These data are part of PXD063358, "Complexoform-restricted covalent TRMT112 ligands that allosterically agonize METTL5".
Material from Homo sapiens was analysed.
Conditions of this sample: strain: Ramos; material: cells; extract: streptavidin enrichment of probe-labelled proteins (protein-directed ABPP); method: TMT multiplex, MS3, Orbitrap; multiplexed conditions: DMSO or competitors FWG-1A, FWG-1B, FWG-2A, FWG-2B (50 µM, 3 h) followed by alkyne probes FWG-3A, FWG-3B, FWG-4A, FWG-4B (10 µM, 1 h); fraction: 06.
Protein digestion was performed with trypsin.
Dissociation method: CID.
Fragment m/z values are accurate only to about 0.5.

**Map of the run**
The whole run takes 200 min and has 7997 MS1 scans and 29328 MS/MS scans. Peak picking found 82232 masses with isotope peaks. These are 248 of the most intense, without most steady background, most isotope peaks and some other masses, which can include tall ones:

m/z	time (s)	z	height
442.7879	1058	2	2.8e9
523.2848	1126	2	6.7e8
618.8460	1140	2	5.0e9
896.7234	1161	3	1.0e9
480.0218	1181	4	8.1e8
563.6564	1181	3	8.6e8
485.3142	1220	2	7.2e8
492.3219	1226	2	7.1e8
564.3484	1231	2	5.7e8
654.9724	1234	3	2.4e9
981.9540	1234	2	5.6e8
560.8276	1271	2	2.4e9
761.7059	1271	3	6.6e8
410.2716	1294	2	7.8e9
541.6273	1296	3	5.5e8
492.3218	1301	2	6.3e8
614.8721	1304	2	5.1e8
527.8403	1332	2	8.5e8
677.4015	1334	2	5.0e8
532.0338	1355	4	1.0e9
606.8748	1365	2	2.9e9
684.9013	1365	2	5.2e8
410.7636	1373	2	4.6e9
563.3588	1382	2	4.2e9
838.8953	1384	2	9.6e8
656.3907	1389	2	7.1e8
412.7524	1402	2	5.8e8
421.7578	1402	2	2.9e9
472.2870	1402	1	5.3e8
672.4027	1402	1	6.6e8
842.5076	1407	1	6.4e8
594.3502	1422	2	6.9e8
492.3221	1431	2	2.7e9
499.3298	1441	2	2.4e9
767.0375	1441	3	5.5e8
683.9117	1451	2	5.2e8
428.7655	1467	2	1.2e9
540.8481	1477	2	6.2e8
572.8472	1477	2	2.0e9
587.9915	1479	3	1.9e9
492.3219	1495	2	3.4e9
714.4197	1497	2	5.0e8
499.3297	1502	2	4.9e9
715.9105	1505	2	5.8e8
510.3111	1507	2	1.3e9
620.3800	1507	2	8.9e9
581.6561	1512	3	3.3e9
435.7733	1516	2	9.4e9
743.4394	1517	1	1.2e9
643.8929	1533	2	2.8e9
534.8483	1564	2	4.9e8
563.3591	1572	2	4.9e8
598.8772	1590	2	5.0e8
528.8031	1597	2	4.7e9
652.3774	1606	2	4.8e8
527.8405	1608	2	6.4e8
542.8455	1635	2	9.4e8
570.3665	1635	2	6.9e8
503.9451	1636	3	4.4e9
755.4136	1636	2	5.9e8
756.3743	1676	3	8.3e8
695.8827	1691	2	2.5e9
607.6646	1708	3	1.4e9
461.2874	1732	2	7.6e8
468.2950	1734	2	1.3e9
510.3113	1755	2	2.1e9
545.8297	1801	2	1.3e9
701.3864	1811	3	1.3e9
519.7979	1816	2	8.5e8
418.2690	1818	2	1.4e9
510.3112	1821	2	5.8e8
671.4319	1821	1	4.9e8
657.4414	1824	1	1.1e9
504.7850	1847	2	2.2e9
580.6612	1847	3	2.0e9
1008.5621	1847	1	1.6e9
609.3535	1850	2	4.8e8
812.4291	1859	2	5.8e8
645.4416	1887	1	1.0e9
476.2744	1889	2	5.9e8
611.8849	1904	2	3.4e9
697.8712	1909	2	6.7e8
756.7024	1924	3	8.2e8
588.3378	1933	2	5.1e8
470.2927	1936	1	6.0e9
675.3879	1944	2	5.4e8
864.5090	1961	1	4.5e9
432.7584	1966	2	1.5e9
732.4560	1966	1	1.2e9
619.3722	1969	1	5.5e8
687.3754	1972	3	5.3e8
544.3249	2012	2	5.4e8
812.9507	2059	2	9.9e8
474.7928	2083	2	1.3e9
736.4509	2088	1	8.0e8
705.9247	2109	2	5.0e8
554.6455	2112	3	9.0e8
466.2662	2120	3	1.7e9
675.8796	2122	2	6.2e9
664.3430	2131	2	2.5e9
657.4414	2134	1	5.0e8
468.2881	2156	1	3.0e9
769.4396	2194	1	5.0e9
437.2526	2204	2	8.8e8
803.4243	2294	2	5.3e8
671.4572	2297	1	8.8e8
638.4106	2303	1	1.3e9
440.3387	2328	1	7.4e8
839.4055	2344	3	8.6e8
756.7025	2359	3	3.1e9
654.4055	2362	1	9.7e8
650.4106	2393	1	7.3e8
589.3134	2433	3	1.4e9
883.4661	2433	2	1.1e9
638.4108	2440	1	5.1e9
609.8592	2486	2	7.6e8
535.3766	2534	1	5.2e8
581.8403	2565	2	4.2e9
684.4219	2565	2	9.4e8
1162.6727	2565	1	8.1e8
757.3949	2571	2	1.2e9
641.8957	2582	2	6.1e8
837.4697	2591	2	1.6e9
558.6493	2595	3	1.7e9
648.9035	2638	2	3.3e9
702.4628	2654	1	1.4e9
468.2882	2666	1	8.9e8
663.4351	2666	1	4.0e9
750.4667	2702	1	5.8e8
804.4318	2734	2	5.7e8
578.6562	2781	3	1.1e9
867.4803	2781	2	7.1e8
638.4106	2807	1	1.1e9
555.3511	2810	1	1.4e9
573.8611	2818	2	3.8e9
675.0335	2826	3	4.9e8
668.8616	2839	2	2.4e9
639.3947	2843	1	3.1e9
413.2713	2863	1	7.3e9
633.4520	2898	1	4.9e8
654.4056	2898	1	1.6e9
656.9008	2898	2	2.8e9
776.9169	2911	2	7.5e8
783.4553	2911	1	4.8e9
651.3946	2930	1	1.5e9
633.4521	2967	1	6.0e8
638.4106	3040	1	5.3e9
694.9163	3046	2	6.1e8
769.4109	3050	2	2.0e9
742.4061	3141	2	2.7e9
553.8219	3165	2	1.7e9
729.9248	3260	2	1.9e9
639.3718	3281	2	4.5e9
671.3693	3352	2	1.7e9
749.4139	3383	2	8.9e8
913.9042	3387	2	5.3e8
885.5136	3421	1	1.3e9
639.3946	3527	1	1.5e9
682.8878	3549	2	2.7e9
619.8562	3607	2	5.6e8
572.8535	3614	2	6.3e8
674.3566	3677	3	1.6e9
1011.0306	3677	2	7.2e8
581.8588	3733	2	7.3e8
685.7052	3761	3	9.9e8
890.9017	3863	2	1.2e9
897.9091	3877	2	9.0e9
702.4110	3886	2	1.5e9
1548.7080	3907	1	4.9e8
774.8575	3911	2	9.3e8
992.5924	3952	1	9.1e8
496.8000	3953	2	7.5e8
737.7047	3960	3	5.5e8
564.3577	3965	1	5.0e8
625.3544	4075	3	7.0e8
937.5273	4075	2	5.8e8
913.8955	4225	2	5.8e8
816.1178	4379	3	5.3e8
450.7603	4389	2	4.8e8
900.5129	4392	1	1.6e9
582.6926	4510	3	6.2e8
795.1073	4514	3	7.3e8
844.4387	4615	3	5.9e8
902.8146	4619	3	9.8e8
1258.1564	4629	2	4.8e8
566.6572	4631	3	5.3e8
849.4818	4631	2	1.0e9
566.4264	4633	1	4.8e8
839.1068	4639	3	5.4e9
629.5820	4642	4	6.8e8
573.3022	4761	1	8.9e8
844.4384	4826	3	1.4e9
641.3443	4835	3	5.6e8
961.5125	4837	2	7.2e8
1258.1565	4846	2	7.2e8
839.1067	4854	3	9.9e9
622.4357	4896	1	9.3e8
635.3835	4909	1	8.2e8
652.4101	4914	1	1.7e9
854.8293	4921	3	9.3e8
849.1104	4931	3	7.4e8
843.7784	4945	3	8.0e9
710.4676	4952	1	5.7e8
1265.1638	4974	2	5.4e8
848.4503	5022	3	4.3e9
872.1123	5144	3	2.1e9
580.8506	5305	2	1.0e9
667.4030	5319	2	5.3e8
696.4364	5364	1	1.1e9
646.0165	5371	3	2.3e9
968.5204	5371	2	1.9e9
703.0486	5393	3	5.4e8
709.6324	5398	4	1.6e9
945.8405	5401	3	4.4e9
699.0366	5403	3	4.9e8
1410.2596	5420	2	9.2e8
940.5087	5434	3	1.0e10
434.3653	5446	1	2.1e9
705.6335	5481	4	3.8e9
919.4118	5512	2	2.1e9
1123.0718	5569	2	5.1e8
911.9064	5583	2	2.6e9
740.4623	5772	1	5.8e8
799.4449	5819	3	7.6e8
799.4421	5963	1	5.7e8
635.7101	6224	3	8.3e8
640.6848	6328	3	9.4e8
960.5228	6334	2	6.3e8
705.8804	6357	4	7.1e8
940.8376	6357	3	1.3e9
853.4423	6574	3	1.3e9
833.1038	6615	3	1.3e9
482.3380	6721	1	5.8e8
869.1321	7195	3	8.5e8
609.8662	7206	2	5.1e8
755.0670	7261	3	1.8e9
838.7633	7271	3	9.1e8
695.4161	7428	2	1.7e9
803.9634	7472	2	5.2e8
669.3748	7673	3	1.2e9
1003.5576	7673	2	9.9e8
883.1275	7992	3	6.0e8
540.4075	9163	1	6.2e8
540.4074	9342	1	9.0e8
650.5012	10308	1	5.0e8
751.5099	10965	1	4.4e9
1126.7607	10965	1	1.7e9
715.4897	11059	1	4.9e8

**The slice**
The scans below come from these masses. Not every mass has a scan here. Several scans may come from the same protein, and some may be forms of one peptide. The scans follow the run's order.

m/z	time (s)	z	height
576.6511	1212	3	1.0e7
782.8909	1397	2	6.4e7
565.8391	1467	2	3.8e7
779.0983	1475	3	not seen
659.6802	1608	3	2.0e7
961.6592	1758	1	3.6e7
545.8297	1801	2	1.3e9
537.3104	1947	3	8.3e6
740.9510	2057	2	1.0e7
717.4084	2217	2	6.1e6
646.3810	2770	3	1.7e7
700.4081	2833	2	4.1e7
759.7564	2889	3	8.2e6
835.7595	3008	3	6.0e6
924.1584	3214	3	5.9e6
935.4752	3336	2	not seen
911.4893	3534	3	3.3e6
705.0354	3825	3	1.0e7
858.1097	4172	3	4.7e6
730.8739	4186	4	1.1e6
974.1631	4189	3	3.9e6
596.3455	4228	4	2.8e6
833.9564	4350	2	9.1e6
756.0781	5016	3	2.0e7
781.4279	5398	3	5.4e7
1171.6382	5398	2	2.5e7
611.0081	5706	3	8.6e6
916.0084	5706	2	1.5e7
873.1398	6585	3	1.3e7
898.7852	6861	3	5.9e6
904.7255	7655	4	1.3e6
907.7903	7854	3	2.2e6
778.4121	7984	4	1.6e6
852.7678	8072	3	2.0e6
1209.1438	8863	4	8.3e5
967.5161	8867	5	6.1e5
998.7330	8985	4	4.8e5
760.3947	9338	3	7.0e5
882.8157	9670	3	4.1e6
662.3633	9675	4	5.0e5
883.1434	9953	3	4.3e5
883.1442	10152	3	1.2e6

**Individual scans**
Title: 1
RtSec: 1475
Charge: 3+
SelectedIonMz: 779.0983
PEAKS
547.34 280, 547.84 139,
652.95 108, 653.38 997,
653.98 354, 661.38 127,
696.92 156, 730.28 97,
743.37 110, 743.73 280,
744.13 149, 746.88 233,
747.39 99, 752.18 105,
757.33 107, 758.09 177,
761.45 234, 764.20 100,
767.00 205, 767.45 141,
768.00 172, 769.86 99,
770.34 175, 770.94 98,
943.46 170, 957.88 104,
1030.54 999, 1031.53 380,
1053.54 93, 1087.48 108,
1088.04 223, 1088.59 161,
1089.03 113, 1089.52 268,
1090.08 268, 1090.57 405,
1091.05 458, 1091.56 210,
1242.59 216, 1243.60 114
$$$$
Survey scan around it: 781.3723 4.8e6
What it could be:
1. (+304.21)-VQEK(+304.21)PDSPGGSTQIQR, probability 90%
Fragment annotation:
ion	m/z
y10	1030.54
b6^2	653.38
y10 M+1	1031.53
b4^2	547.34
y12	1242.59
y9	943.46
b7^2	696.92
b3	661.38
y12 M+1	1243.60

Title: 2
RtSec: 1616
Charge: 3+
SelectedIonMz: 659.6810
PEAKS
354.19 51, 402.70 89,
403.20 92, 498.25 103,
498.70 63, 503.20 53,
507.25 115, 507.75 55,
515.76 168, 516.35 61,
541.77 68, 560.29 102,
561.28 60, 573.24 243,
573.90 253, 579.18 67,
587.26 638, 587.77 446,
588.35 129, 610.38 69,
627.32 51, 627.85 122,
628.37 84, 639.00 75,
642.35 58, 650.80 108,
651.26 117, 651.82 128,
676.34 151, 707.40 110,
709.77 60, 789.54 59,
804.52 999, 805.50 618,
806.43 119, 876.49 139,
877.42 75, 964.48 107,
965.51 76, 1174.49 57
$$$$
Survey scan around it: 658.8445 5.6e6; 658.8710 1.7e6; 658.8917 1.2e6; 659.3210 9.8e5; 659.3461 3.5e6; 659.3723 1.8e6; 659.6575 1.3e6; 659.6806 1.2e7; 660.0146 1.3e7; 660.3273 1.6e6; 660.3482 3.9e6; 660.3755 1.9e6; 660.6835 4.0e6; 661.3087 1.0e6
What it could be:
1. (+304.21)-QQDLSHC(+57.02)PPPPQLR, probability 99%
Fragment annotation:
ion	m/z
y7	804.52
b7^2	587.26
y7 M+1	805.50
y13^3	515.76
b3	676.34
b5	876.49
y11^2	651.82
b6^2	507.25
y6	707.40
y8	964.48
y7^2	403.20
y8 M+1	965.51
b5 M+1	877.42
y5	610.38
b4	789.54
y11-H2O^2	642.35
y6^2	354.19

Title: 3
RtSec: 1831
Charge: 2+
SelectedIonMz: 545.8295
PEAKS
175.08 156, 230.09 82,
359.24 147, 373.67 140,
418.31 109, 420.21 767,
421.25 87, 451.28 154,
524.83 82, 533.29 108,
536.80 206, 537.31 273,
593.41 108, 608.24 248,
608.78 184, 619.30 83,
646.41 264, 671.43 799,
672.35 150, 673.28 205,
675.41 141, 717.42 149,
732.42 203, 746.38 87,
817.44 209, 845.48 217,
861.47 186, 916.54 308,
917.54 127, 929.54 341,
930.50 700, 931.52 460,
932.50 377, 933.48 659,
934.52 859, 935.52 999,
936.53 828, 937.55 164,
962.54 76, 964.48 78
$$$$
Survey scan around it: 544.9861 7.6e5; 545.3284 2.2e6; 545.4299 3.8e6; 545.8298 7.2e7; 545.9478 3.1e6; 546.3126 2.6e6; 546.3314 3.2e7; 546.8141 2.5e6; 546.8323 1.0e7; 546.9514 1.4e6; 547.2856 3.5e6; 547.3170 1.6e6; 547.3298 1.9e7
What it could be:
1. (+304.21)-DLIAQAR, probability 85%
2. (+304.21)-DLLAQAR, probability 10%
Leucine and isoleucine cannot be told apart here.
Fragment annotation for the first candidate:
ion	m/z
y6	671.43
b1	420.21
b6	916.54
b3	646.41
b5	845.48
precursor-H2O^2	536.80
y1	175.08
y6 M+1	672.35
b4	717.42
b6 M+1	917.54
b2	533.29
b1 M+1	421.25

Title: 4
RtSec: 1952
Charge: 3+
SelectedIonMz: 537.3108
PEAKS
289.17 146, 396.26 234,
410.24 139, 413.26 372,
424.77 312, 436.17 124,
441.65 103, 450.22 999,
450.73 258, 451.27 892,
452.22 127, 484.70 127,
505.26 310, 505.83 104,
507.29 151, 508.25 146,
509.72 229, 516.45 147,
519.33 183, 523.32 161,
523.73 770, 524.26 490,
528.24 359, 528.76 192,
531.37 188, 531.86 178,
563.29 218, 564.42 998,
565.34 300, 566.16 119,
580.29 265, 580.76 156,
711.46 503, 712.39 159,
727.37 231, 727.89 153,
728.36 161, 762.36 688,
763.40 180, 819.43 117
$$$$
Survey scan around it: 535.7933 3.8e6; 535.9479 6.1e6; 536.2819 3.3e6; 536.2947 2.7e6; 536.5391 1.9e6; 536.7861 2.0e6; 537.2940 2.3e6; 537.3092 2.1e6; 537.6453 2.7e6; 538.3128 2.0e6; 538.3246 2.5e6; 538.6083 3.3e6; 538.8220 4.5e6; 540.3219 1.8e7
What it could be:
1. (+304.21)-EEAQHFIK(+304.21), probability 98%
Fragment annotation:
ion	m/z
b5^2	450.22
y2	564.42
y1	451.27
b6^2	523.73
b4	762.36
y3	711.46
y4^2	424.77
y2 M+1	565.34
b2	563.29
precursor-H2O^3	531.37
b4 M+1	763.40
y3 M+1	712.39
b7^2	580.76
y1 M+1	452.22

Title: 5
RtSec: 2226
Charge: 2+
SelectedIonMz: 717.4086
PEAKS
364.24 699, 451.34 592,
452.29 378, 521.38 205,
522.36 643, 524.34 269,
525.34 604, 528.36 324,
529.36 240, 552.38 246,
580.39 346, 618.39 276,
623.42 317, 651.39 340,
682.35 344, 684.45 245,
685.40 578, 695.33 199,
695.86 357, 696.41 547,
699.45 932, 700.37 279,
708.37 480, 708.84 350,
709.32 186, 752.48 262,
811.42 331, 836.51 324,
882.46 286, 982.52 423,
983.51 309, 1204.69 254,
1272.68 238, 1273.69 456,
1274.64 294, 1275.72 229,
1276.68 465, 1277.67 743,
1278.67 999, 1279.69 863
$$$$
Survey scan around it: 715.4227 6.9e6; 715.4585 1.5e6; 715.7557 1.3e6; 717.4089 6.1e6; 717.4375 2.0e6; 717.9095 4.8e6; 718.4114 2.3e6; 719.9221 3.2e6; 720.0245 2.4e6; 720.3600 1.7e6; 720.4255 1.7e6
What it could be:
1. (+304.21)-FTEEATK(+304.21), probability 99%
Fragment annotation:
ion	m/z
a2	525.34
y1	451.34
precursor-H2O^2	708.37
y6	982.52
b3	682.35
b4	811.42
y3	623.42
b5	882.46
y4	752.48
y2	552.38

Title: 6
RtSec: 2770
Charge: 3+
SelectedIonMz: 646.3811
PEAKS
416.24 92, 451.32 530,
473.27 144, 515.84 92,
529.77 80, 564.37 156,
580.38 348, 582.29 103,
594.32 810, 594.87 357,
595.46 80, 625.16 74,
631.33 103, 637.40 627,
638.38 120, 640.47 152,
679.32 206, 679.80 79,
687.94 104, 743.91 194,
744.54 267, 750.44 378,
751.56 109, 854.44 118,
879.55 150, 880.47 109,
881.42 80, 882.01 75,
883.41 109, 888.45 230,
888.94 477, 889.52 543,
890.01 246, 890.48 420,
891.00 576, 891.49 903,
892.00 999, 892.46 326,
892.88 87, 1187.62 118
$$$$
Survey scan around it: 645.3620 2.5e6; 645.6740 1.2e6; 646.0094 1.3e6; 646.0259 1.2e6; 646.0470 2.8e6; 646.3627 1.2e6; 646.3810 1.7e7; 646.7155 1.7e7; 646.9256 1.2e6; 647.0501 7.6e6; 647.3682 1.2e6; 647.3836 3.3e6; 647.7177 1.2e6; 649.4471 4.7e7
What it could be:
1. (+304.21)-LRQENIELGEK(+304.21), probability 99%
Fragment annotation:
ion	m/z
b7^2	594.32
y3	637.40
y1	451.32
y4	750.44
y2	580.38
b9^2	679.32
b10^2	743.91
precursor-H2O^3	640.47
y5	879.55
b5^2	473.27
y3 M+1	638.38
b7	1187.62
y5 M+1	880.47
y4 M+1	751.56
b4^2	416.24
b6^2	529.77

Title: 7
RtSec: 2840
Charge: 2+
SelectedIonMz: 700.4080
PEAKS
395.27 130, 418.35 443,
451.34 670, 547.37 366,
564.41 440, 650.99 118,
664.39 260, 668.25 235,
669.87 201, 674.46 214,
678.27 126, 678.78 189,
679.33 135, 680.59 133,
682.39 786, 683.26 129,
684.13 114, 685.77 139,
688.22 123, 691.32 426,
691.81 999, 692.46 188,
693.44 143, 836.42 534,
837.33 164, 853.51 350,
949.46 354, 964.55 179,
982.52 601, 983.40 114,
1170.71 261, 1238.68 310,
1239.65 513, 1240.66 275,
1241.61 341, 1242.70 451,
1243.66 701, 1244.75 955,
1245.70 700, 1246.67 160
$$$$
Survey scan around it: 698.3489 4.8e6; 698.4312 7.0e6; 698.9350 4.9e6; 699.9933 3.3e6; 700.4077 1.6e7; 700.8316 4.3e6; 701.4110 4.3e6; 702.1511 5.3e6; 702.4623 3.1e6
What it could be:
1. (+304.21)-IEMAAEK(+304.21), probability 55%
Fragment annotation:
ion	m/z
precursor-H2O^2	691.81
y1	451.34
y6	982.52
b1	418.35
b2	547.37
b6	949.46
y5	853.51
y6-H2O	964.55
b3	678.27
y6 M+1	983.40

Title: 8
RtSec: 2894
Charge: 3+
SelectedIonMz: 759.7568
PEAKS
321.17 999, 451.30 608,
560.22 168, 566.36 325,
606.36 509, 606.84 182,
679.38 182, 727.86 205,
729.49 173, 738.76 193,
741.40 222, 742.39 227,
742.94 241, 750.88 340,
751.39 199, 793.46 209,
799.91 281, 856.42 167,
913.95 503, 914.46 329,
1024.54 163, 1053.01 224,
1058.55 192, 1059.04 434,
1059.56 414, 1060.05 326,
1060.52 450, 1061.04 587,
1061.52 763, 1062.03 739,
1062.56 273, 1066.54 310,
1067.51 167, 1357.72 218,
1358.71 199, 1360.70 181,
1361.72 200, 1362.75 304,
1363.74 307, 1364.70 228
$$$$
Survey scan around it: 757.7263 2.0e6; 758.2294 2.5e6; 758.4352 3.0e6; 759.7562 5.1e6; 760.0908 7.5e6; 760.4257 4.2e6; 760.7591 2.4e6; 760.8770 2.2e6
What it could be:
1. (+304.21)-ETEK(+304.21)DC(+57.02)LNLDK(+304.21), probability 99%
Fragment annotation:
ion	m/z
y1	451.30
b5^2	606.36
b10^2	913.95
y2	566.36
y6	1066.54
b8^2	799.91
b7^2	742.94
y4	793.46
y3	679.38
b9^2	856.42
y6 M+1	1067.51

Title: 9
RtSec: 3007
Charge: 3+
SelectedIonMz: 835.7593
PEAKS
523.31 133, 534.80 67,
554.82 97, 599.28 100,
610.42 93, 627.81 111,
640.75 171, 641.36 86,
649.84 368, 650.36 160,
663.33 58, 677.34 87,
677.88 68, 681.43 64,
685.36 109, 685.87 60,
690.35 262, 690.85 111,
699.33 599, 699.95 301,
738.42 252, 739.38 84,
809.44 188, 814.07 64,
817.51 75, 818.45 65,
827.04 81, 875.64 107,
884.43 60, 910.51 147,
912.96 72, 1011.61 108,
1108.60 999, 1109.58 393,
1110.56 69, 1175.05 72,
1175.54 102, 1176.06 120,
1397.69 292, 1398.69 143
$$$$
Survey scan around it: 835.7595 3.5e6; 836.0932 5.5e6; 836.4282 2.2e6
What it could be:
1. (+304.21)-RYWEEETVPTTAGASPGPPR, probability 99%
Fragment annotation:
ion	m/z
y12	1108.60
b8^2	699.33
y12 M+1	1109.58
b7^2	649.84
b8	1397.69
y8	738.42
y9	809.44
y10	910.51
b8 M+1	1398.69
y5	523.31
y11	1011.61
b12-H2O^2	875.64
b6^2	599.28
y12^2	554.82
y6	610.42
y8 M+1	739.38
b13^2	912.96
b5^2	534.80
y7	681.43
b12^2	884.43
y7-H2O	663.33

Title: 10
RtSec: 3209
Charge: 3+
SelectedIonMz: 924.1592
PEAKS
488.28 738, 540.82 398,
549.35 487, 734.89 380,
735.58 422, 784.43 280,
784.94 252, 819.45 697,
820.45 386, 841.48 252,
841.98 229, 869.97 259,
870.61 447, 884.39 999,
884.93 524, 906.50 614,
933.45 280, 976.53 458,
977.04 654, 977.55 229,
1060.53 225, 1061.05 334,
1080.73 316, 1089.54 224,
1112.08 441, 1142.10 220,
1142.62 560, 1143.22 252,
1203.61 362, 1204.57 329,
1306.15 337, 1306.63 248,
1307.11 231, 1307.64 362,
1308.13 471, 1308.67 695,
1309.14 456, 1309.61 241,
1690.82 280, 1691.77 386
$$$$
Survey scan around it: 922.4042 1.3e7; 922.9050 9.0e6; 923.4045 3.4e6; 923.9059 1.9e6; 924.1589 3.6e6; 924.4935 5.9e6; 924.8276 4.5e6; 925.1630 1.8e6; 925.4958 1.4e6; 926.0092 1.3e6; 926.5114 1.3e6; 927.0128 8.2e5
What it could be:
1. (+304.21)-EDVK(+304.21)PYQVNGVNPAYPESR, probability 99%
Fragment annotation:
ion	m/z
y4	488.28
y7	819.45
b12^2	977.04
b15^2	1142.62
b2	549.35
y17^2	1112.08
b4^2	540.82
y7 M+1	820.45
b7^2	734.89
y11	1203.61
b14^2	1061.05
y11 M+1	1204.57
b4	1080.73
b8^2	784.43
y15	1690.82
y8	933.45
b10^2	869.97
b9^2	841.48
y10	1089.54

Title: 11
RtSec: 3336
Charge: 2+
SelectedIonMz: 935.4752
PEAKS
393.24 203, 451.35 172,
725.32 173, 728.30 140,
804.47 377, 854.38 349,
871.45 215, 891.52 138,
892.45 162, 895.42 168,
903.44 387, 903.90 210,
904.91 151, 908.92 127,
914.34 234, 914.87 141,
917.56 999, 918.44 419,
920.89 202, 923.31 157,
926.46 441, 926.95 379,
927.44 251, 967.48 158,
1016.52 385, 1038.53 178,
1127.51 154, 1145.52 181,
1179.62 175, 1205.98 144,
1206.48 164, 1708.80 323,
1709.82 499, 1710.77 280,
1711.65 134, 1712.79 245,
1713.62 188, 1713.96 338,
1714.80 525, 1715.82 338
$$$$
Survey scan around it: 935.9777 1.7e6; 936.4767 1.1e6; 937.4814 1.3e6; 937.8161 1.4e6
What it could be:
1. (+304.21)-GSFEELC(+57.02)QNQVVR, probability 90%
Fragment annotation:
ion	m/z
precursor-H2O^2	926.46
y7	903.44
y8	1016.52
b5	854.38
y9	1145.52
b4	725.32
b6	967.48
b7	1127.51

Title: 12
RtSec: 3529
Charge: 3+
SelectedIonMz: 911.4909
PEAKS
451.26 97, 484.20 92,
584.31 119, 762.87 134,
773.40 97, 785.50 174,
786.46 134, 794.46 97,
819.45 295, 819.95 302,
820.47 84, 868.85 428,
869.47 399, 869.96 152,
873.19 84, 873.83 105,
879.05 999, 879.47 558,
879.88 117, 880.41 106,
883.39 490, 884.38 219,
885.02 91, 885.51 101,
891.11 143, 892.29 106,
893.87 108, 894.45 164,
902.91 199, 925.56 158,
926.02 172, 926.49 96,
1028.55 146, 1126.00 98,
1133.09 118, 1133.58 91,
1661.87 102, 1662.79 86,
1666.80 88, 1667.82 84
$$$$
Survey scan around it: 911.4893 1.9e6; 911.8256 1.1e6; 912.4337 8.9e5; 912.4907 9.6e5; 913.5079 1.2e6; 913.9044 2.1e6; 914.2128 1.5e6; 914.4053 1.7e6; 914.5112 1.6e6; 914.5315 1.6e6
What it could be:
1. (+304.21)-K(+304.21)SNLDEEVNVIPPHT(+79.97)PVR, probability 80%
Fragment annotation:
ion	m/z
precursor-H3PO4^3	879.05
y7	883.39
b10^2	868.85
b9^2	819.45
y7 M+1	884.38
y7-H3PO4	785.50
b11^2	926.02
b8^2	762.87
b5^2	584.31
b15-H3PO4^2	1133.09

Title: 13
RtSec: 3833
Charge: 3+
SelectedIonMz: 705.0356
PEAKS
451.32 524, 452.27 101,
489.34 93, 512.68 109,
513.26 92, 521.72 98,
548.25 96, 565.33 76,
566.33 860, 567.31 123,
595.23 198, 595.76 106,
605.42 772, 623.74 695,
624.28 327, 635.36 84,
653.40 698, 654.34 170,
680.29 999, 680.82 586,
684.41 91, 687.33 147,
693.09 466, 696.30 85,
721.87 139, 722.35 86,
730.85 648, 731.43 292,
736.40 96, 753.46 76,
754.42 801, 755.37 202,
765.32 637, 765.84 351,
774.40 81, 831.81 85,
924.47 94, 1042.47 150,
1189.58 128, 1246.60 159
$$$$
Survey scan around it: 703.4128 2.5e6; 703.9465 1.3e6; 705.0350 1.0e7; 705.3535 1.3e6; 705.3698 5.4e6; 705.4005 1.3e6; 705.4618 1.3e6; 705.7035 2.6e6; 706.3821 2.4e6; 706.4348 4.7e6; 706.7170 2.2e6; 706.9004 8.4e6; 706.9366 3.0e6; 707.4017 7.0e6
What it could be:
1. (+304.21)-YSEQTEFGITSDK(+304.21), probability 99%
Fragment annotation:
ion	m/z
b9^2	680.29
y2	566.33
y4	754.42
y3	653.40
b8^2	623.74
b10^2	730.85
b11-H2O^2	765.32
y1	451.32
y4 M+1	755.37
b7^2	595.23
y3 M+1	654.34
b8	1246.60
b6	1042.47
b10-H2O^2	721.87
b7	1189.58
y2 M+1	567.31
b6-H2O^2	512.68
y1 M+1	452.27
b6^2	521.72
y4-H2O	736.40
y2-H2O	548.25
y6	924.47
b3	684.41
b12^2	831.81
y3-H2O	635.36
b11^2	774.40

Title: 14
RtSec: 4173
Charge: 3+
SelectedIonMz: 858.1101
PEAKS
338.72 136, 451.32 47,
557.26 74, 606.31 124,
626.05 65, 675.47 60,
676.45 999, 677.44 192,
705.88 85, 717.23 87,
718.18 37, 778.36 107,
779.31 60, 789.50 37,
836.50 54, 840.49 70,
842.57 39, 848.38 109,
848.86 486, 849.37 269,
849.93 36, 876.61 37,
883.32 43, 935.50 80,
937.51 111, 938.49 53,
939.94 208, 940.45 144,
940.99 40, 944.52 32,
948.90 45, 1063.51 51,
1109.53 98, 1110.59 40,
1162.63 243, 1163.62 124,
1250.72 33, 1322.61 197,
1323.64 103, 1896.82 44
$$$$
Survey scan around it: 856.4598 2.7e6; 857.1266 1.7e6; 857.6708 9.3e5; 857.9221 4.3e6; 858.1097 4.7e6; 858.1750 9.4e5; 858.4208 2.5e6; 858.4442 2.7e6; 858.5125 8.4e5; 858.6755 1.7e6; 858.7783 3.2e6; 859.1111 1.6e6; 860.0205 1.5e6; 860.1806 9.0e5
What it could be:
1. (+304.21)-EADTDVQVC(+57.02)PNYSIPQK(+304.21), probability 99%
Fragment annotation:
ion	m/z
y3	676.45
b12^2	848.86
b8	1162.63
b14-H2O^2	939.94
b9	1322.61
y3 M+1	677.44
y3^2	338.72
b8 M+1	1163.62
b9 M+1	1323.64
y9^2	705.88
b6	935.50
y8^2	626.05
b5	836.50
b7	1063.51
y1	451.32
b14^2	948.90
b14	1896.82
b13-H2O^2	883.32
y4	789.50
y5	876.61
y8	1250.72

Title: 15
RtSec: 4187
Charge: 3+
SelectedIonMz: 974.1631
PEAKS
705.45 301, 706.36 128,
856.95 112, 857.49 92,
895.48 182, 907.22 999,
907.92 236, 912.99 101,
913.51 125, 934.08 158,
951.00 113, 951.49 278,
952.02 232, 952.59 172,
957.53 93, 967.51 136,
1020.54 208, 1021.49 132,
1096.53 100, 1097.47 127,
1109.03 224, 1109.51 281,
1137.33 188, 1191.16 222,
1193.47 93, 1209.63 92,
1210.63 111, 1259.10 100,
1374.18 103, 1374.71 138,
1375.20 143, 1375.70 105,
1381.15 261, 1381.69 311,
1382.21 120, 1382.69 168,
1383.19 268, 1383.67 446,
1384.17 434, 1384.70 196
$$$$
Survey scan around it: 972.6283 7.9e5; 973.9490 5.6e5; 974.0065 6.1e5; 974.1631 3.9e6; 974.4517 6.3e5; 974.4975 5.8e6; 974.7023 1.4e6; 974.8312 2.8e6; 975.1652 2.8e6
What it could be:
1. (+304.21)-TLADAEDK(+304.21)C(+57.02)VIEGNNC(+57.02)TFVR, probability 90%
Fragment annotation:
ion	m/z
b4	705.45
y16^2	1109.03
b16-H2O^2	1191.16
b7	1020.54
y8	967.51
b7 M+1	1021.49
b4 M+1	706.36
y13^2	951.00
b10^2	856.95
b19^2	1374.18
b11^2	912.99
y9	1096.53
y10	1209.63

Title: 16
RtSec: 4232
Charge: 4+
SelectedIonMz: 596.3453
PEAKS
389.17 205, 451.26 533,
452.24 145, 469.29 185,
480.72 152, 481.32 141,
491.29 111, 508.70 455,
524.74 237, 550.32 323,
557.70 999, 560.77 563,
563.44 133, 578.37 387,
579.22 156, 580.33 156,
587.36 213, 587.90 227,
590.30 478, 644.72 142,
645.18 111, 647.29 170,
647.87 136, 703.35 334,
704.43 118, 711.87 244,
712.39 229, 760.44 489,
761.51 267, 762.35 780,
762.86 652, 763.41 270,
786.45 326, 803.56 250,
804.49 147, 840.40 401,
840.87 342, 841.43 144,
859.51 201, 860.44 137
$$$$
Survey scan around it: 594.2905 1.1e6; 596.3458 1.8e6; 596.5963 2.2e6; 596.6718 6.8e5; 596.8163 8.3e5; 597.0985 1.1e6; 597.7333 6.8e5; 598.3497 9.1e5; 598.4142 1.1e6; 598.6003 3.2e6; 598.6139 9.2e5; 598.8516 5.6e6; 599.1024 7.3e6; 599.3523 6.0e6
What it could be:
1. (+304.21)-EGVIGVTEEQVHHIVK(+304.21), probability 99%
Fragment annotation:
ion	m/z
y10^2	762.35
y12^3	560.77
y1	451.26
b5	760.44
b3	590.30
y10^3	508.70
y12^2	840.40
b4	703.35
y2	550.32
b5 M+1	761.51
y9^2	711.87
b6	859.51
y8^2	647.29
y1 M+1	452.24
b4 M+1	704.43
b2	491.29

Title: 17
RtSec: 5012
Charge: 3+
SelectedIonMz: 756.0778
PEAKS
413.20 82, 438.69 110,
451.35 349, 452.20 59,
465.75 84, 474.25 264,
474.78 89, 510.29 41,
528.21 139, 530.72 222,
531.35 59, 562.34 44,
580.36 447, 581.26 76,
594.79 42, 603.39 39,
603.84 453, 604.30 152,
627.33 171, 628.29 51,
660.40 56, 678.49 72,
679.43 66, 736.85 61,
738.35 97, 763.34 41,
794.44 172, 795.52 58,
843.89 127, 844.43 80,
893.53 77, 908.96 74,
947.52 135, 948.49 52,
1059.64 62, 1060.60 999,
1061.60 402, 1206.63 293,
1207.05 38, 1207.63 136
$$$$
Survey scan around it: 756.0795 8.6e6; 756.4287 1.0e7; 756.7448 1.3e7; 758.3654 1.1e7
What it could be:
1. (+304.21)-SPC(+57.02)NLAIPSEVDVEK(+304.21), probability 99%
Fragment annotation:
ion	m/z
b7	1060.60
y8^2	603.84
y2	580.36
b7 M+1	1061.60
y1	451.35
y8	1206.63
b6^2	474.25
b7^2	530.72
y4	794.44
b6	947.52
b13^2	843.89
b5^2	438.69
y5	893.53
y2 M+1	581.26
b10-H2O^2	678.49
b11^2	736.85
y1 M+1	452.20
y4 M+1	795.52
y9^2	660.40
b6 M+1	948.49
y2-H2O	562.34
y8-H2O^2	594.79
b4	763.34

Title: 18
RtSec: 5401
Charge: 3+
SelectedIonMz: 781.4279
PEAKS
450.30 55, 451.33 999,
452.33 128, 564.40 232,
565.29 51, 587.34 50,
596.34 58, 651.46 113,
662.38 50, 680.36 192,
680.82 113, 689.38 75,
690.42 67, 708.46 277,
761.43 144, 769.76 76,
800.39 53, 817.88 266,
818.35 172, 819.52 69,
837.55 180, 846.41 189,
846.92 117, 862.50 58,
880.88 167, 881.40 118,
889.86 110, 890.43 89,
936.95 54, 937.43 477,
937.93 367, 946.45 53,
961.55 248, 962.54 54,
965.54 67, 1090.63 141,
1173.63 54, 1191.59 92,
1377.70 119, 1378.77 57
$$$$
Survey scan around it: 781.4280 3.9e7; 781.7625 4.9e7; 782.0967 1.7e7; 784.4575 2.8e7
What it could be:
1. (+304.21)-EEVVTVETWQEGSLK(+304.21), probability 99%
Fragment annotation:
ion	m/z
y1	451.33
b14-H2O^2	937.43
y4	708.46
b11^2	817.88
b6	961.55
y2	564.40
b9-H2O^2	680.36
b12^2	846.41
y5	837.55
b13-H2O^2	880.88
b4	761.43
b7	1090.63
y1 M+1	452.33
b9	1377.70
y3	651.46
b13^2	889.86
b8	1191.59
b9^2	689.38
y6	965.54
b5	862.50
b8^2	596.34
b9 M+1	1378.77
b6 M+1	962.54
b8-H2O	1173.63
y2 M+1	565.29
b8-H2O^2	587.34
b3	662.38

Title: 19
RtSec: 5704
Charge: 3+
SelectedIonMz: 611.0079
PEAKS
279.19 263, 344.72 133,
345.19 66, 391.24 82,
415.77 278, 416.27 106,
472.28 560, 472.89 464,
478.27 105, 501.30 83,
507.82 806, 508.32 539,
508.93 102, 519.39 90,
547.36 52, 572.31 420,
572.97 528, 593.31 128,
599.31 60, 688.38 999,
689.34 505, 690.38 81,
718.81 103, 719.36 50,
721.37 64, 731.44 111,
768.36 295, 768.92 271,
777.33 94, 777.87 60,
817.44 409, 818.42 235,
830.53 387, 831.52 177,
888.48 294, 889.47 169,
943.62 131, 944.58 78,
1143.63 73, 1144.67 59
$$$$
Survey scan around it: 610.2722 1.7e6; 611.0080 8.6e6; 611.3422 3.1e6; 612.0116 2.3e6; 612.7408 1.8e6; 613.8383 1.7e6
What it could be:
1. (+304.21)-TLPDVLAEPLSSER, probability 99%
Fragment annotation:
ion	m/z
y6	688.38
b7^2	507.82
b6^2	472.28
y6 M+1	689.34
b8^2	572.31
y7	817.44
b5	830.53
y8	888.48
b5^2	415.77
y7 M+1	818.42
b5 M+1	831.52
y8 M+1	889.47
y6^2	344.72
b6	943.62
b4	731.44
y4	478.27
b2	519.39
y9^2 or b2-H2O	501.30
y3	391.24
b6 M+1	944.58
b8	1143.63
b11^2	721.37
b8 M+1	1144.67

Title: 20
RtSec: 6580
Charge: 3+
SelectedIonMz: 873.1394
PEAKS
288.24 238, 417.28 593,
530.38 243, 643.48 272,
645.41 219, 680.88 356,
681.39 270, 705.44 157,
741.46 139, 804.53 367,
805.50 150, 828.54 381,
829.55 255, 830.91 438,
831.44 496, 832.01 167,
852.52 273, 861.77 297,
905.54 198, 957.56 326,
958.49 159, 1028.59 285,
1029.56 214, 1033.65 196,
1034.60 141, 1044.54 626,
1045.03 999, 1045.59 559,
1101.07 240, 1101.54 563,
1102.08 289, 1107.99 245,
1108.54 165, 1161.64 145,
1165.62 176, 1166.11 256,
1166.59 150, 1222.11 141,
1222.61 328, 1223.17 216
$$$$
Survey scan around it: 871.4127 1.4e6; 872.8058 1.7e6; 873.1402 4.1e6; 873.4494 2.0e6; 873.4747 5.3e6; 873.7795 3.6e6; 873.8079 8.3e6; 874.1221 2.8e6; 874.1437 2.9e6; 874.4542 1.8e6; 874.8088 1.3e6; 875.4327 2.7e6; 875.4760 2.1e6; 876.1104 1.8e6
What it could be:
1. (+304.21)-ASLEVTQQQATQAEGQLLELR, probability 99%
Fragment annotation:
ion	m/z
b17^2	1045.03
y3	417.28
b18^2	1101.54
b13^2	831.44
y7	828.54
b5	804.53
b10^2	680.88
b20^2	1222.61
y8	957.56
y9	1028.59
y5	643.48
y7 M+1	829.55
y4	530.38
y2	288.24
b9^2	645.41
y9 M+1	1029.56
b6	905.54
b7	1033.65
b19^2	1165.62
y8 M+1	958.49
b4	705.44
b5 M+1	805.50
b8	1161.64
b7 M+1	1034.60

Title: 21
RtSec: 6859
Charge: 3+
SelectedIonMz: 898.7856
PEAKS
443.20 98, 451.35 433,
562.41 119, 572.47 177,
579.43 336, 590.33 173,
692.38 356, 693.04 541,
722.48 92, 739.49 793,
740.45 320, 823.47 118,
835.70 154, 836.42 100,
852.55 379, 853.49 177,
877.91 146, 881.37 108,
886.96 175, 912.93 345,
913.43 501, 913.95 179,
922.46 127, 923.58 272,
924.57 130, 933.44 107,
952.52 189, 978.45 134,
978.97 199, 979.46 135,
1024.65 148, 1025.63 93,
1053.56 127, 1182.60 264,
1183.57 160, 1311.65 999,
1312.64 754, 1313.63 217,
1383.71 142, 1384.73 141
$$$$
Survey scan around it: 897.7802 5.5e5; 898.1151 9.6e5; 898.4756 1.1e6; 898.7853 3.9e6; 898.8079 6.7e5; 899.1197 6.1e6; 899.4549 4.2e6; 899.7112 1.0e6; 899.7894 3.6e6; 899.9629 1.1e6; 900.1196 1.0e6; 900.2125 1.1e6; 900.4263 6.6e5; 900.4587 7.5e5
What it could be:
1. (+304.21)-LEFEETEEPDFTALC(+57.02)QK(+304.21), probability 99%
Fragment annotation:
ion	m/z
b8	1311.65
y3	739.49
b8 M+1	1312.64
y1	451.35
y4	852.55
y9^2	692.38
b13-H2O^2	912.93
y2	579.43
y3 M+1	740.45
y5	923.58
b7	1182.60
b14^2	978.97
b5	952.52
y4 M+1	853.49
b7 M+1	1183.57
y6	1024.65
y9	1383.71
y9 M+1	1384.73
b6	1053.56
y2-NH3	562.41
b4	823.47
y3-NH3	722.48

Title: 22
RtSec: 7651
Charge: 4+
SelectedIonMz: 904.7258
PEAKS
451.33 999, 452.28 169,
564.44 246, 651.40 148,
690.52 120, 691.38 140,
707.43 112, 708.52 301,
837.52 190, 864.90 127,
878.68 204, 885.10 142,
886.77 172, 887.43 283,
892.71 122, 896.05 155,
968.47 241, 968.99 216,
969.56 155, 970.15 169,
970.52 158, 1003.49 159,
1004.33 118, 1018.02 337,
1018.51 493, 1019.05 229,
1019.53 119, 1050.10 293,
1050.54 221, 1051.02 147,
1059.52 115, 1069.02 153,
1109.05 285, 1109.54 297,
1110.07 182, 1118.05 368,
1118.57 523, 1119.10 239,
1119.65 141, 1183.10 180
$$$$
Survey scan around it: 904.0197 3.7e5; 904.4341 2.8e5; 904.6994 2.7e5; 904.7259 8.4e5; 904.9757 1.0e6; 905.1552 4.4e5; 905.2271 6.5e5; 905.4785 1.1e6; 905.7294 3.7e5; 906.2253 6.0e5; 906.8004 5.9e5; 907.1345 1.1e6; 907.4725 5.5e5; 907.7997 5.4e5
Relative to scan 18, this peptide measures about 1273.61 Da heavier. The peaks in common include scan 18's y1, y2, y3, y4 and y5.
What it could be:
1. M(+15.99)LLADQGQSWK(+304.21)EEVVTVETWQEGSLK(+304.21), probability 85%
Fragment annotation:
ion	m/z
y1	451.33
b17^2	1118.57
b15^2	1018.51
y4	708.52
y2	564.44
b14^2	968.47
y5	837.52
b18^2	1183.10
y1 M+1	452.28
b16^2	1069.02
y3	651.40
y9^2 or y4-NH3	691.38
y4-H2O	690.52
b16-H2O^2	1059.52

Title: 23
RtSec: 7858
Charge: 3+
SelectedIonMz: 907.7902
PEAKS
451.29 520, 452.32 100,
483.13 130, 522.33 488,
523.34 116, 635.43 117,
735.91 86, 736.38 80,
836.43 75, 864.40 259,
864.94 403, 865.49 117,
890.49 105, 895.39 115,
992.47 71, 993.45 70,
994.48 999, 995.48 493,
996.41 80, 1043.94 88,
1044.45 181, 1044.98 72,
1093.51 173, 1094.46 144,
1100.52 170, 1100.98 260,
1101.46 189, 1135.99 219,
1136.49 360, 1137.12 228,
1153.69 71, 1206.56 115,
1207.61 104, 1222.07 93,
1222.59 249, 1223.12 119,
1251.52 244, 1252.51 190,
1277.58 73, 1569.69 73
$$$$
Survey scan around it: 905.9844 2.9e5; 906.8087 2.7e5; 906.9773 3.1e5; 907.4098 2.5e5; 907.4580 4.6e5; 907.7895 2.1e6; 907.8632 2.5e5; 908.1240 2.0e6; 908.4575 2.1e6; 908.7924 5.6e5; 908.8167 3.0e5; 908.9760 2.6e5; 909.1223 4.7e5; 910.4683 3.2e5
What it could be:
1. (+304.21)-GTSDDDVPC(+57.02)PGYLFEEIAK(+304.21), probability 90%
Fragment annotation:
ion	m/z
b7	994.48
y1	451.29
b7 M+1	995.48
y2	522.33
y12^2	864.94
b18^2	1136.49
b17^2	1100.98
b9	1251.52
b9 M+1	1252.51
b16^2	1044.45
y3	635.43
y2 M+1	523.34
b6	895.39
y1 M+1	452.32
y10^2	735.91
y7	1153.69

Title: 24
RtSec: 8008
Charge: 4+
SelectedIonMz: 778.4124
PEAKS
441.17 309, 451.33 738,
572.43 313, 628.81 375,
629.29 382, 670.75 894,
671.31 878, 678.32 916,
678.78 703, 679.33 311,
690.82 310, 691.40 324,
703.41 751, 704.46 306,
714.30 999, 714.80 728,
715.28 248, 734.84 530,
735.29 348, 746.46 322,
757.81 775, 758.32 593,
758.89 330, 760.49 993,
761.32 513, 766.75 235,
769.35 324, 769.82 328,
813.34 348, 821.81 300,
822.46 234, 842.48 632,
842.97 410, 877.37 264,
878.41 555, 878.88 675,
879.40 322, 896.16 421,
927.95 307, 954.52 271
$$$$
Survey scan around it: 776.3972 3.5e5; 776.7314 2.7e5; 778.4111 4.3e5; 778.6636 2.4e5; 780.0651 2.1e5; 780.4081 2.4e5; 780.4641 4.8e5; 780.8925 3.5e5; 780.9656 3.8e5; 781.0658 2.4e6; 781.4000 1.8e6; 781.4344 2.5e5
What it could be:
1. (+304.21)-GLDIPEVDLVIQSSPPQDVESYIHR, probability 90%
Fragment annotation:
ion	m/z
y12^2	714.30
y13^2	757.81
b4	703.41
y15^2	878.88
b13^2	842.48
y16^2	927.95
b4 M+1	704.46
y14^2	821.81

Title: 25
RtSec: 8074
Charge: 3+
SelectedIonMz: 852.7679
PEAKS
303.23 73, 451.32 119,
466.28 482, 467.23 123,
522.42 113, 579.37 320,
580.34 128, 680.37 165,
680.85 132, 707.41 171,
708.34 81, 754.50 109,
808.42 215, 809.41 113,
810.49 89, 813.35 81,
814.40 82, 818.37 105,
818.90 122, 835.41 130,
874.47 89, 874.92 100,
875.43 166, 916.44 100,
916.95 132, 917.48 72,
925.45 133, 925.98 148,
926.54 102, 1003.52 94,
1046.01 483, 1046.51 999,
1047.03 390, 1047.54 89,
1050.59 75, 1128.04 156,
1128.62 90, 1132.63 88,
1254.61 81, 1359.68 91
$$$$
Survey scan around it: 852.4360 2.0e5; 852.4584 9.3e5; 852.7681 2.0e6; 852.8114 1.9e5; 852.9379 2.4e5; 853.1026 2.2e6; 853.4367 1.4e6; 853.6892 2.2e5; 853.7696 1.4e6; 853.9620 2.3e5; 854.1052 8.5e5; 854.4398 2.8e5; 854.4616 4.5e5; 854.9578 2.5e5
What it could be:
1. (+304.21)-QAQELEENLM(+15.99)ELTQIYQR, probability 99%
Fragment annotation:
ion	m/z
b15^2	1046.51
y3	466.28
y4	579.37
y6	808.42
y5	707.41
b12^2	875.43
b9^2	680.37
b16^2	1128.04
b13^2	925.45
y4 M+1	580.34
y3 M+1	467.23
y6 M+1	809.41
b11^2	818.37
b13-H2O^2	916.44
b6	1003.52
b9	1359.68
b5	874.47
b7	1132.63
y5 M+1	708.34
y8	1050.59
y2	303.23

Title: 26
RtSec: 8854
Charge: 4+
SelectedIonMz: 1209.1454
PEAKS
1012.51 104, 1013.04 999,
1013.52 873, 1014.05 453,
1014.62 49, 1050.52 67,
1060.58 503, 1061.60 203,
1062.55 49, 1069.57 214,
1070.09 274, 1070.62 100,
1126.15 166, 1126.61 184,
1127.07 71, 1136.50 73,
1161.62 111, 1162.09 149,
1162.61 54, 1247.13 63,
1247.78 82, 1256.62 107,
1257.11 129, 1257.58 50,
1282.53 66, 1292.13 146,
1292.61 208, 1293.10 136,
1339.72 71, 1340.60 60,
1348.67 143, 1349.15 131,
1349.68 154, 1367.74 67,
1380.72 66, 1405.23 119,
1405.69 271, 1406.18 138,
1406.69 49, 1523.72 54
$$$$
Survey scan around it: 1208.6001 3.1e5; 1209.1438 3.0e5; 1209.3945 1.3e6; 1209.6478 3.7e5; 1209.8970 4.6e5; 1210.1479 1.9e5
What it could be:
1. (+304.21)-IQQDTGIPEEDQELLQEAGLALIPDK(+304.21)PATQC(+57.02)ISDGK(+304.21), probability 90%
Fragment annotation:
ion	m/z
y13^2	1013.04
b7	1060.58
b23^2	1405.69
y14^2	1069.57
b21^2	1292.61
b7 M+1	1061.60
y15^2	1126.15
b22^2	1348.67
b20^2	1257.11
y16^2	1161.62
b20-H2O^2	1247.78
b22-H2O^2	1339.72
y19^2	1282.53
y10	1380.72
y23^2	1523.72

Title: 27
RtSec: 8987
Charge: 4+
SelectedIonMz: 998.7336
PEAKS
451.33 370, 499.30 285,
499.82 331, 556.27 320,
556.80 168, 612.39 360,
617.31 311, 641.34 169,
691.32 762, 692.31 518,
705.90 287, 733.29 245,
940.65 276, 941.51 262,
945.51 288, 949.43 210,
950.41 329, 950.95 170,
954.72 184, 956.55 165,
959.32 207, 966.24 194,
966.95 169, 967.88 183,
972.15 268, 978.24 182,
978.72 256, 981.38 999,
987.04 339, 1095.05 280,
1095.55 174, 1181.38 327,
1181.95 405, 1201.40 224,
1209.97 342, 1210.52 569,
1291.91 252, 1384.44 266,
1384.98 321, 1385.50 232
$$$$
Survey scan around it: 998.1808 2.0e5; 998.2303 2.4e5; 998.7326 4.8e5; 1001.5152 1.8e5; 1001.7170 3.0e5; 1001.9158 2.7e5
What it could be:
1. (+304.21)-VVNPLIGLLGEYGGDSDYEEEEEEEQTPPPQPR at M+2, probability 60%
Fragment annotation:
ion	m/z
y6	691.32
y21^2	1209.97
y20^2	1181.38
b3	617.31
b16^2	945.51
b7^2	499.30
y18^2	1095.05
b6	940.65
y24^2	1384.44

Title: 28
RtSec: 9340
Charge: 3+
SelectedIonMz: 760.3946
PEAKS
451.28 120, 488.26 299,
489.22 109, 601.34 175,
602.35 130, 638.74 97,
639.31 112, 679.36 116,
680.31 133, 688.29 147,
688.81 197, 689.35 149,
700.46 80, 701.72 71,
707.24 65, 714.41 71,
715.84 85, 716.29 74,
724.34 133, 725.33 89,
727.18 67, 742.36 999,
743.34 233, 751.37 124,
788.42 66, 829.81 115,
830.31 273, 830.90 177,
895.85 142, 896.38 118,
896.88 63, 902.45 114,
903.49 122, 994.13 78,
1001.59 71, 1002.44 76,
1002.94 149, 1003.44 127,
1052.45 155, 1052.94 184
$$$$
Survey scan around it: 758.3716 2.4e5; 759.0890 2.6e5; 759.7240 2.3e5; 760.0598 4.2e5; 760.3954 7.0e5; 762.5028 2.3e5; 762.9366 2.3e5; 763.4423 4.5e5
What it could be: no peptide assigned

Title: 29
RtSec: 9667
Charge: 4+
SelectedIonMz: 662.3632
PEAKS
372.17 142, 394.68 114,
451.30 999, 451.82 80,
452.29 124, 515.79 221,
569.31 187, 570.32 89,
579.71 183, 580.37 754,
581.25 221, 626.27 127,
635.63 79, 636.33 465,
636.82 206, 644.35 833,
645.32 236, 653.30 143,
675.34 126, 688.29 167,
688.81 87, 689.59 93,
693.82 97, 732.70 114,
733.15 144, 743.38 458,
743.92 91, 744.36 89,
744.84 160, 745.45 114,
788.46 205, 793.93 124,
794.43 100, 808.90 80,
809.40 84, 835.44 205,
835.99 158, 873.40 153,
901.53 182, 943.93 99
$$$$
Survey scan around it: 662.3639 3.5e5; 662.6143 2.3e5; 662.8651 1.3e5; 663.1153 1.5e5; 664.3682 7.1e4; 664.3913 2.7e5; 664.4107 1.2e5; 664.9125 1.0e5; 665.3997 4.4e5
What it could be:
1. (+304.21)-IQEIIEQLDVTTSEYEK(+304.21), probability 99%
Fragment annotation:
ion	m/z
y1	451.30
y2	580.37
b8^2	636.33
y3	743.38
y2 M+1	581.25
b4	788.46
b12-H2O^2	835.44
b5	901.53
y9^2	688.29
y10^2	744.84
y12^2	873.40
y3^2	372.17
b3	675.34
b11^2	793.93
b9^2	693.82
b10^2	743.92
y11^2	809.40

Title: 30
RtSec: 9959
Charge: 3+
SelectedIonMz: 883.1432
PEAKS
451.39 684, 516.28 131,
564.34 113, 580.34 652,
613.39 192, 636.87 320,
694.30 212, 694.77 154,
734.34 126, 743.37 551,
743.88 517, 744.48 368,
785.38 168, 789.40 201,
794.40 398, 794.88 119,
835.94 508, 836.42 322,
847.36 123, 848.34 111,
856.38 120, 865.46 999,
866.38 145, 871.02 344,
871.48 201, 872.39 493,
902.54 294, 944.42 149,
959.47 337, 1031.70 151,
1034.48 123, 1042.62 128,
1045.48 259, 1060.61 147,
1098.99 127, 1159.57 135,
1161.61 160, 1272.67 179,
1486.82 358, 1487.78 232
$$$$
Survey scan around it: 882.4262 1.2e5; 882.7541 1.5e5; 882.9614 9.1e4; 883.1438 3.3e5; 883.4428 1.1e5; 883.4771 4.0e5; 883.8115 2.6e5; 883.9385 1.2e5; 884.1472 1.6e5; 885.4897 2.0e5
Relative to scan 29, this peptide measures about 0.98 Da heavier. Shared peaks include that scan's b9^2, b10^2, b11^2, y1, y2 and y3.
What it could be:
1. (+304.21)-IQ(+0.98)EIIEQLDVTTSEYEK(+304.21), probability 90%
Fragment annotation:
ion	m/z
y1	451.39
y2	580.34
y3	743.37
b10^2	743.88
b12-H2O^2	835.94
y4	872.39
b11^2	794.40
b10	1486.82
y5	959.47
b8^2	636.87
b5	902.54
b10 M+1	1487.78
b9^2	694.30
b4	789.40
b8	1272.67
b11-H2O^2	785.38
y7	1161.61
b6	1031.70
y6	1060.61
b7	1159.57
b6^2	516.28
b16^2	1098.99
b15^2	1034.48

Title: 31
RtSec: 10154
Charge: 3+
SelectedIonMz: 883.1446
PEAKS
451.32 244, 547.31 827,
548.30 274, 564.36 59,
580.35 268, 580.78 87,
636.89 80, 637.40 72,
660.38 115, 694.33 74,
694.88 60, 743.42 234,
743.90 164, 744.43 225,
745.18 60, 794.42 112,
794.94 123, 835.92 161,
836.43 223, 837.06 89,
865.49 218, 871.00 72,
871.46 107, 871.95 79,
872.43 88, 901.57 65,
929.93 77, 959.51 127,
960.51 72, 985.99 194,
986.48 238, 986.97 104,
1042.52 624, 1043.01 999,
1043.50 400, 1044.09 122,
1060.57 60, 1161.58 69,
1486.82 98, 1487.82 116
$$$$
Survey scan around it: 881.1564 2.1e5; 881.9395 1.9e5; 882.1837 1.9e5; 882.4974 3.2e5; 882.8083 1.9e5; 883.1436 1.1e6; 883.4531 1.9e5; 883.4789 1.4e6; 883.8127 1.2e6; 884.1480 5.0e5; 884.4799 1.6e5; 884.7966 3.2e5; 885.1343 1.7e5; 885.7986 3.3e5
What it could be:
1. (+304.21)-IQ(+0.98)EIIEQLDVTTSEYEK(+304.21), probability 50%
2. (+304.21)-IQEIIEQ(+0.98)LDVTTSEYEK(+304.21), probability 45%
These differ only in where the modification sits.
Fragment annotation for the first candidate:
ion	m/z
b2	547.31
b2 M+1	548.30
y2	580.35
y1	451.32
y14^2	986.48
y3	743.42
b10^2	743.90
b12-H2O^2	835.92
y5	959.51
b11^2	794.94
b10	1486.82
y4	872.43
b8^2	636.89
y13^2	929.93
b9^2	694.33
y5 M+1	960.51
y7	1161.58
y6	1060.57

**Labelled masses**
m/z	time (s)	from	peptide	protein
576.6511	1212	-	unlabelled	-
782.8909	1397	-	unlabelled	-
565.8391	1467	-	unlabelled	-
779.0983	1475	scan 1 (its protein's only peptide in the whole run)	(+304.21)-VQEK(+304.21)PDSPGGSTQIQR	MYO9B (rests on one peptide)
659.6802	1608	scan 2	(+304.21)-QQDLSHC(+57.02)PPPPQLR	SUPT20H
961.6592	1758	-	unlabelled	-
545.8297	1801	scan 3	(+304.21)-DLIAQAR	DDX50 (or a close relative)
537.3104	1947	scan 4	(+304.21)-EEAQHFIK(+304.21)	TEPSIN
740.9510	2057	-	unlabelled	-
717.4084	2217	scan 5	(+304.21)-FTEEATK(+304.21)	APOL3
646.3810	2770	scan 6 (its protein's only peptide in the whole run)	(+304.21)-LRQENIELGEK(+304.21)	TXLNG (rests on one peptide)
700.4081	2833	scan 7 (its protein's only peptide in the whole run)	(+304.21)-IEMAAEK(+304.21) (uncertain)	MEPCE, if the peptide is right (rests on one peptide)
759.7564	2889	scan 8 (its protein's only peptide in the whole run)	(+304.21)-ETEK(+304.21)DC(+57.02)LNLDK(+304.21)	PTPRC (rests on one peptide)
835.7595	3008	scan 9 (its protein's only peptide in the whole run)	(+304.21)-RYWEEETVPTTAGASPGPPR	WDR46 (rests on one peptide)
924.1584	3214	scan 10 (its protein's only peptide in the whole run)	(+304.21)-EDVK(+304.21)PYQVNGVNPAYPESR	ETS1 (rests on one peptide)
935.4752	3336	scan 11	(+304.21)-GSFEELC(+57.02)QNQVVR	ACSL5
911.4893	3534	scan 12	(+304.21)-K(+304.21)SNLDEEVNVIPPHT(+79.97)PVR (uncertain)	RB1, if the peptide is right
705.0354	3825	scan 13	(+304.21)-YSEQTEFGITSDK(+304.21)	IKBKB
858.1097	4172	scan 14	(+304.21)-EADTDVQVC(+57.02)PNYSIPQK(+304.21)	TRMT1L
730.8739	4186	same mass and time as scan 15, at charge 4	(+304.21)-TLADAEDK(+304.21)C(+57.02)VIEGNNC(+57.02)TFVR	MTPAP
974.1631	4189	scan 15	(+304.21)-TLADAEDK(+304.21)C(+57.02)VIEGNNC(+57.02)TFVR	MTPAP
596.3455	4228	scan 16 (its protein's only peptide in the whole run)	(+304.21)-EGVIGVTEEQVHHIVK(+304.21)	SUN2 (rests on one peptide)
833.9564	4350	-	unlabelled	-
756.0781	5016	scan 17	(+304.21)-SPC(+57.02)NLAIPSEVDVEK(+304.21)	SUPT20H
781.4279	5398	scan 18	(+304.21)-EEVVTVETWQEGSLK(+304.21)	GSTP1
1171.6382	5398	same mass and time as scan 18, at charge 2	(+304.21)-EEVVTVETWQEGSLK(+304.21)	GSTP1
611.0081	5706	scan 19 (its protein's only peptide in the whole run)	(+304.21)-TLPDVLAEPLSSER	MMADHC (rests on one peptide)
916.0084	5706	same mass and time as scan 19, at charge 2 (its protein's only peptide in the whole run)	(+304.21)-TLPDVLAEPLSSER	MMADHC (rests on one peptide)
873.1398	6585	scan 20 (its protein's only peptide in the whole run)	(+304.21)-ASLEVTQQQATQAEGQLLELR	TRIM65 (rests on one peptide)
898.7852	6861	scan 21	(+304.21)-LEFEETEEPDFTALC(+57.02)QK(+304.21)	RB1
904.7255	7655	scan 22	M(+15.99)LLADQGQSWK(+304.21)EEVVTVETWQEGSLK(+304.21)	GSTP1
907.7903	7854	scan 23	(+304.21)-GTSDDDVPC(+57.02)PGYLFEEIAK(+304.21)	TEPSIN
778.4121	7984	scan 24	(+304.21)-GLDIPEVDLVIQSSPPQDVESYIHR	DDX50
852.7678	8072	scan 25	(+304.21)-QAQELEENLM(+15.99)ELTQIYQR	APOL3
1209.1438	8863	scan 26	(+304.21)-IQQDTGIPEEDQELLQEAGLALIPDK(+304.21)PATQC(+57.02)ISDGK(+304.21)	IKBKB
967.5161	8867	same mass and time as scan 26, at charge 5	(+304.21)-IQQDTGIPEEDQELLQEAGLALIPDK(+304.21)PATQC(+57.02)ISDGK(+304.21)	IKBKB
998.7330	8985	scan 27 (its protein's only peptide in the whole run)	(+304.21)-VVNPLIGLLGEYGGDSDYEEEEEEEQTPPPQPR at M+2 (uncertain)	RBM6, if the peptide is right (rests on one peptide)
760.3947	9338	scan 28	unlabelled	-
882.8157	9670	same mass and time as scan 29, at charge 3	(+304.21)-IQEIIEQLDVTTSEYEK(+304.21)	HSPD1
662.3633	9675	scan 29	(+304.21)-IQEIIEQLDVTTSEYEK(+304.21)	HSPD1
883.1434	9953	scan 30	(+304.21)-IQ(+0.98)EIIEQLDVTTSEYEK(+304.21)	HSPD1
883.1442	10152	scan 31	(+304.21)-IQ(+0.98)EIIEQLDVTTSEYEK(+304.21) (site uncertain)	HSPD1

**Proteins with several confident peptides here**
- Scans 2 and 17: 2 peptides of Transcription factor SPT20 homolog (SUPT20H, Q8NEM7). These scans cover residues 249-262 and 296-310 of its 779 residues.
- Scans 3 and 24: 2 peptides of ATP-dependent RNA helicase DDX50 (DDX50, Q9BQ39). These scans cover residues 176-182 and 451-475 of its 737 residues. 1 of the peptides could also come from a close relative.
- Scans 4 and 23: 2 peptides of AP-4 complex accessory subunit Tepsin (TEPSIN, Q96N21). These scans cover residues 23-41 and 264-271 of its 525 residues.
- Scans 5 and 25: 2 peptides of Apolipoprotein L3 (APOL3, O95236). These scans cover residues 79-85 and 378-395 of its 402 residues.
- Scans 13 and 26: 2 peptides of Inhibitor of nuclear factor kappa-B kinase subunit beta (IKBKB, O14920). These scans cover residues 340-375 and 497-509 of its 756 residues.
- Scans 18 and 22: 2 peptides of Glutathione S-transferase P (GSTP1, P09211). These scans cover residues 20-45 of its 210 residues.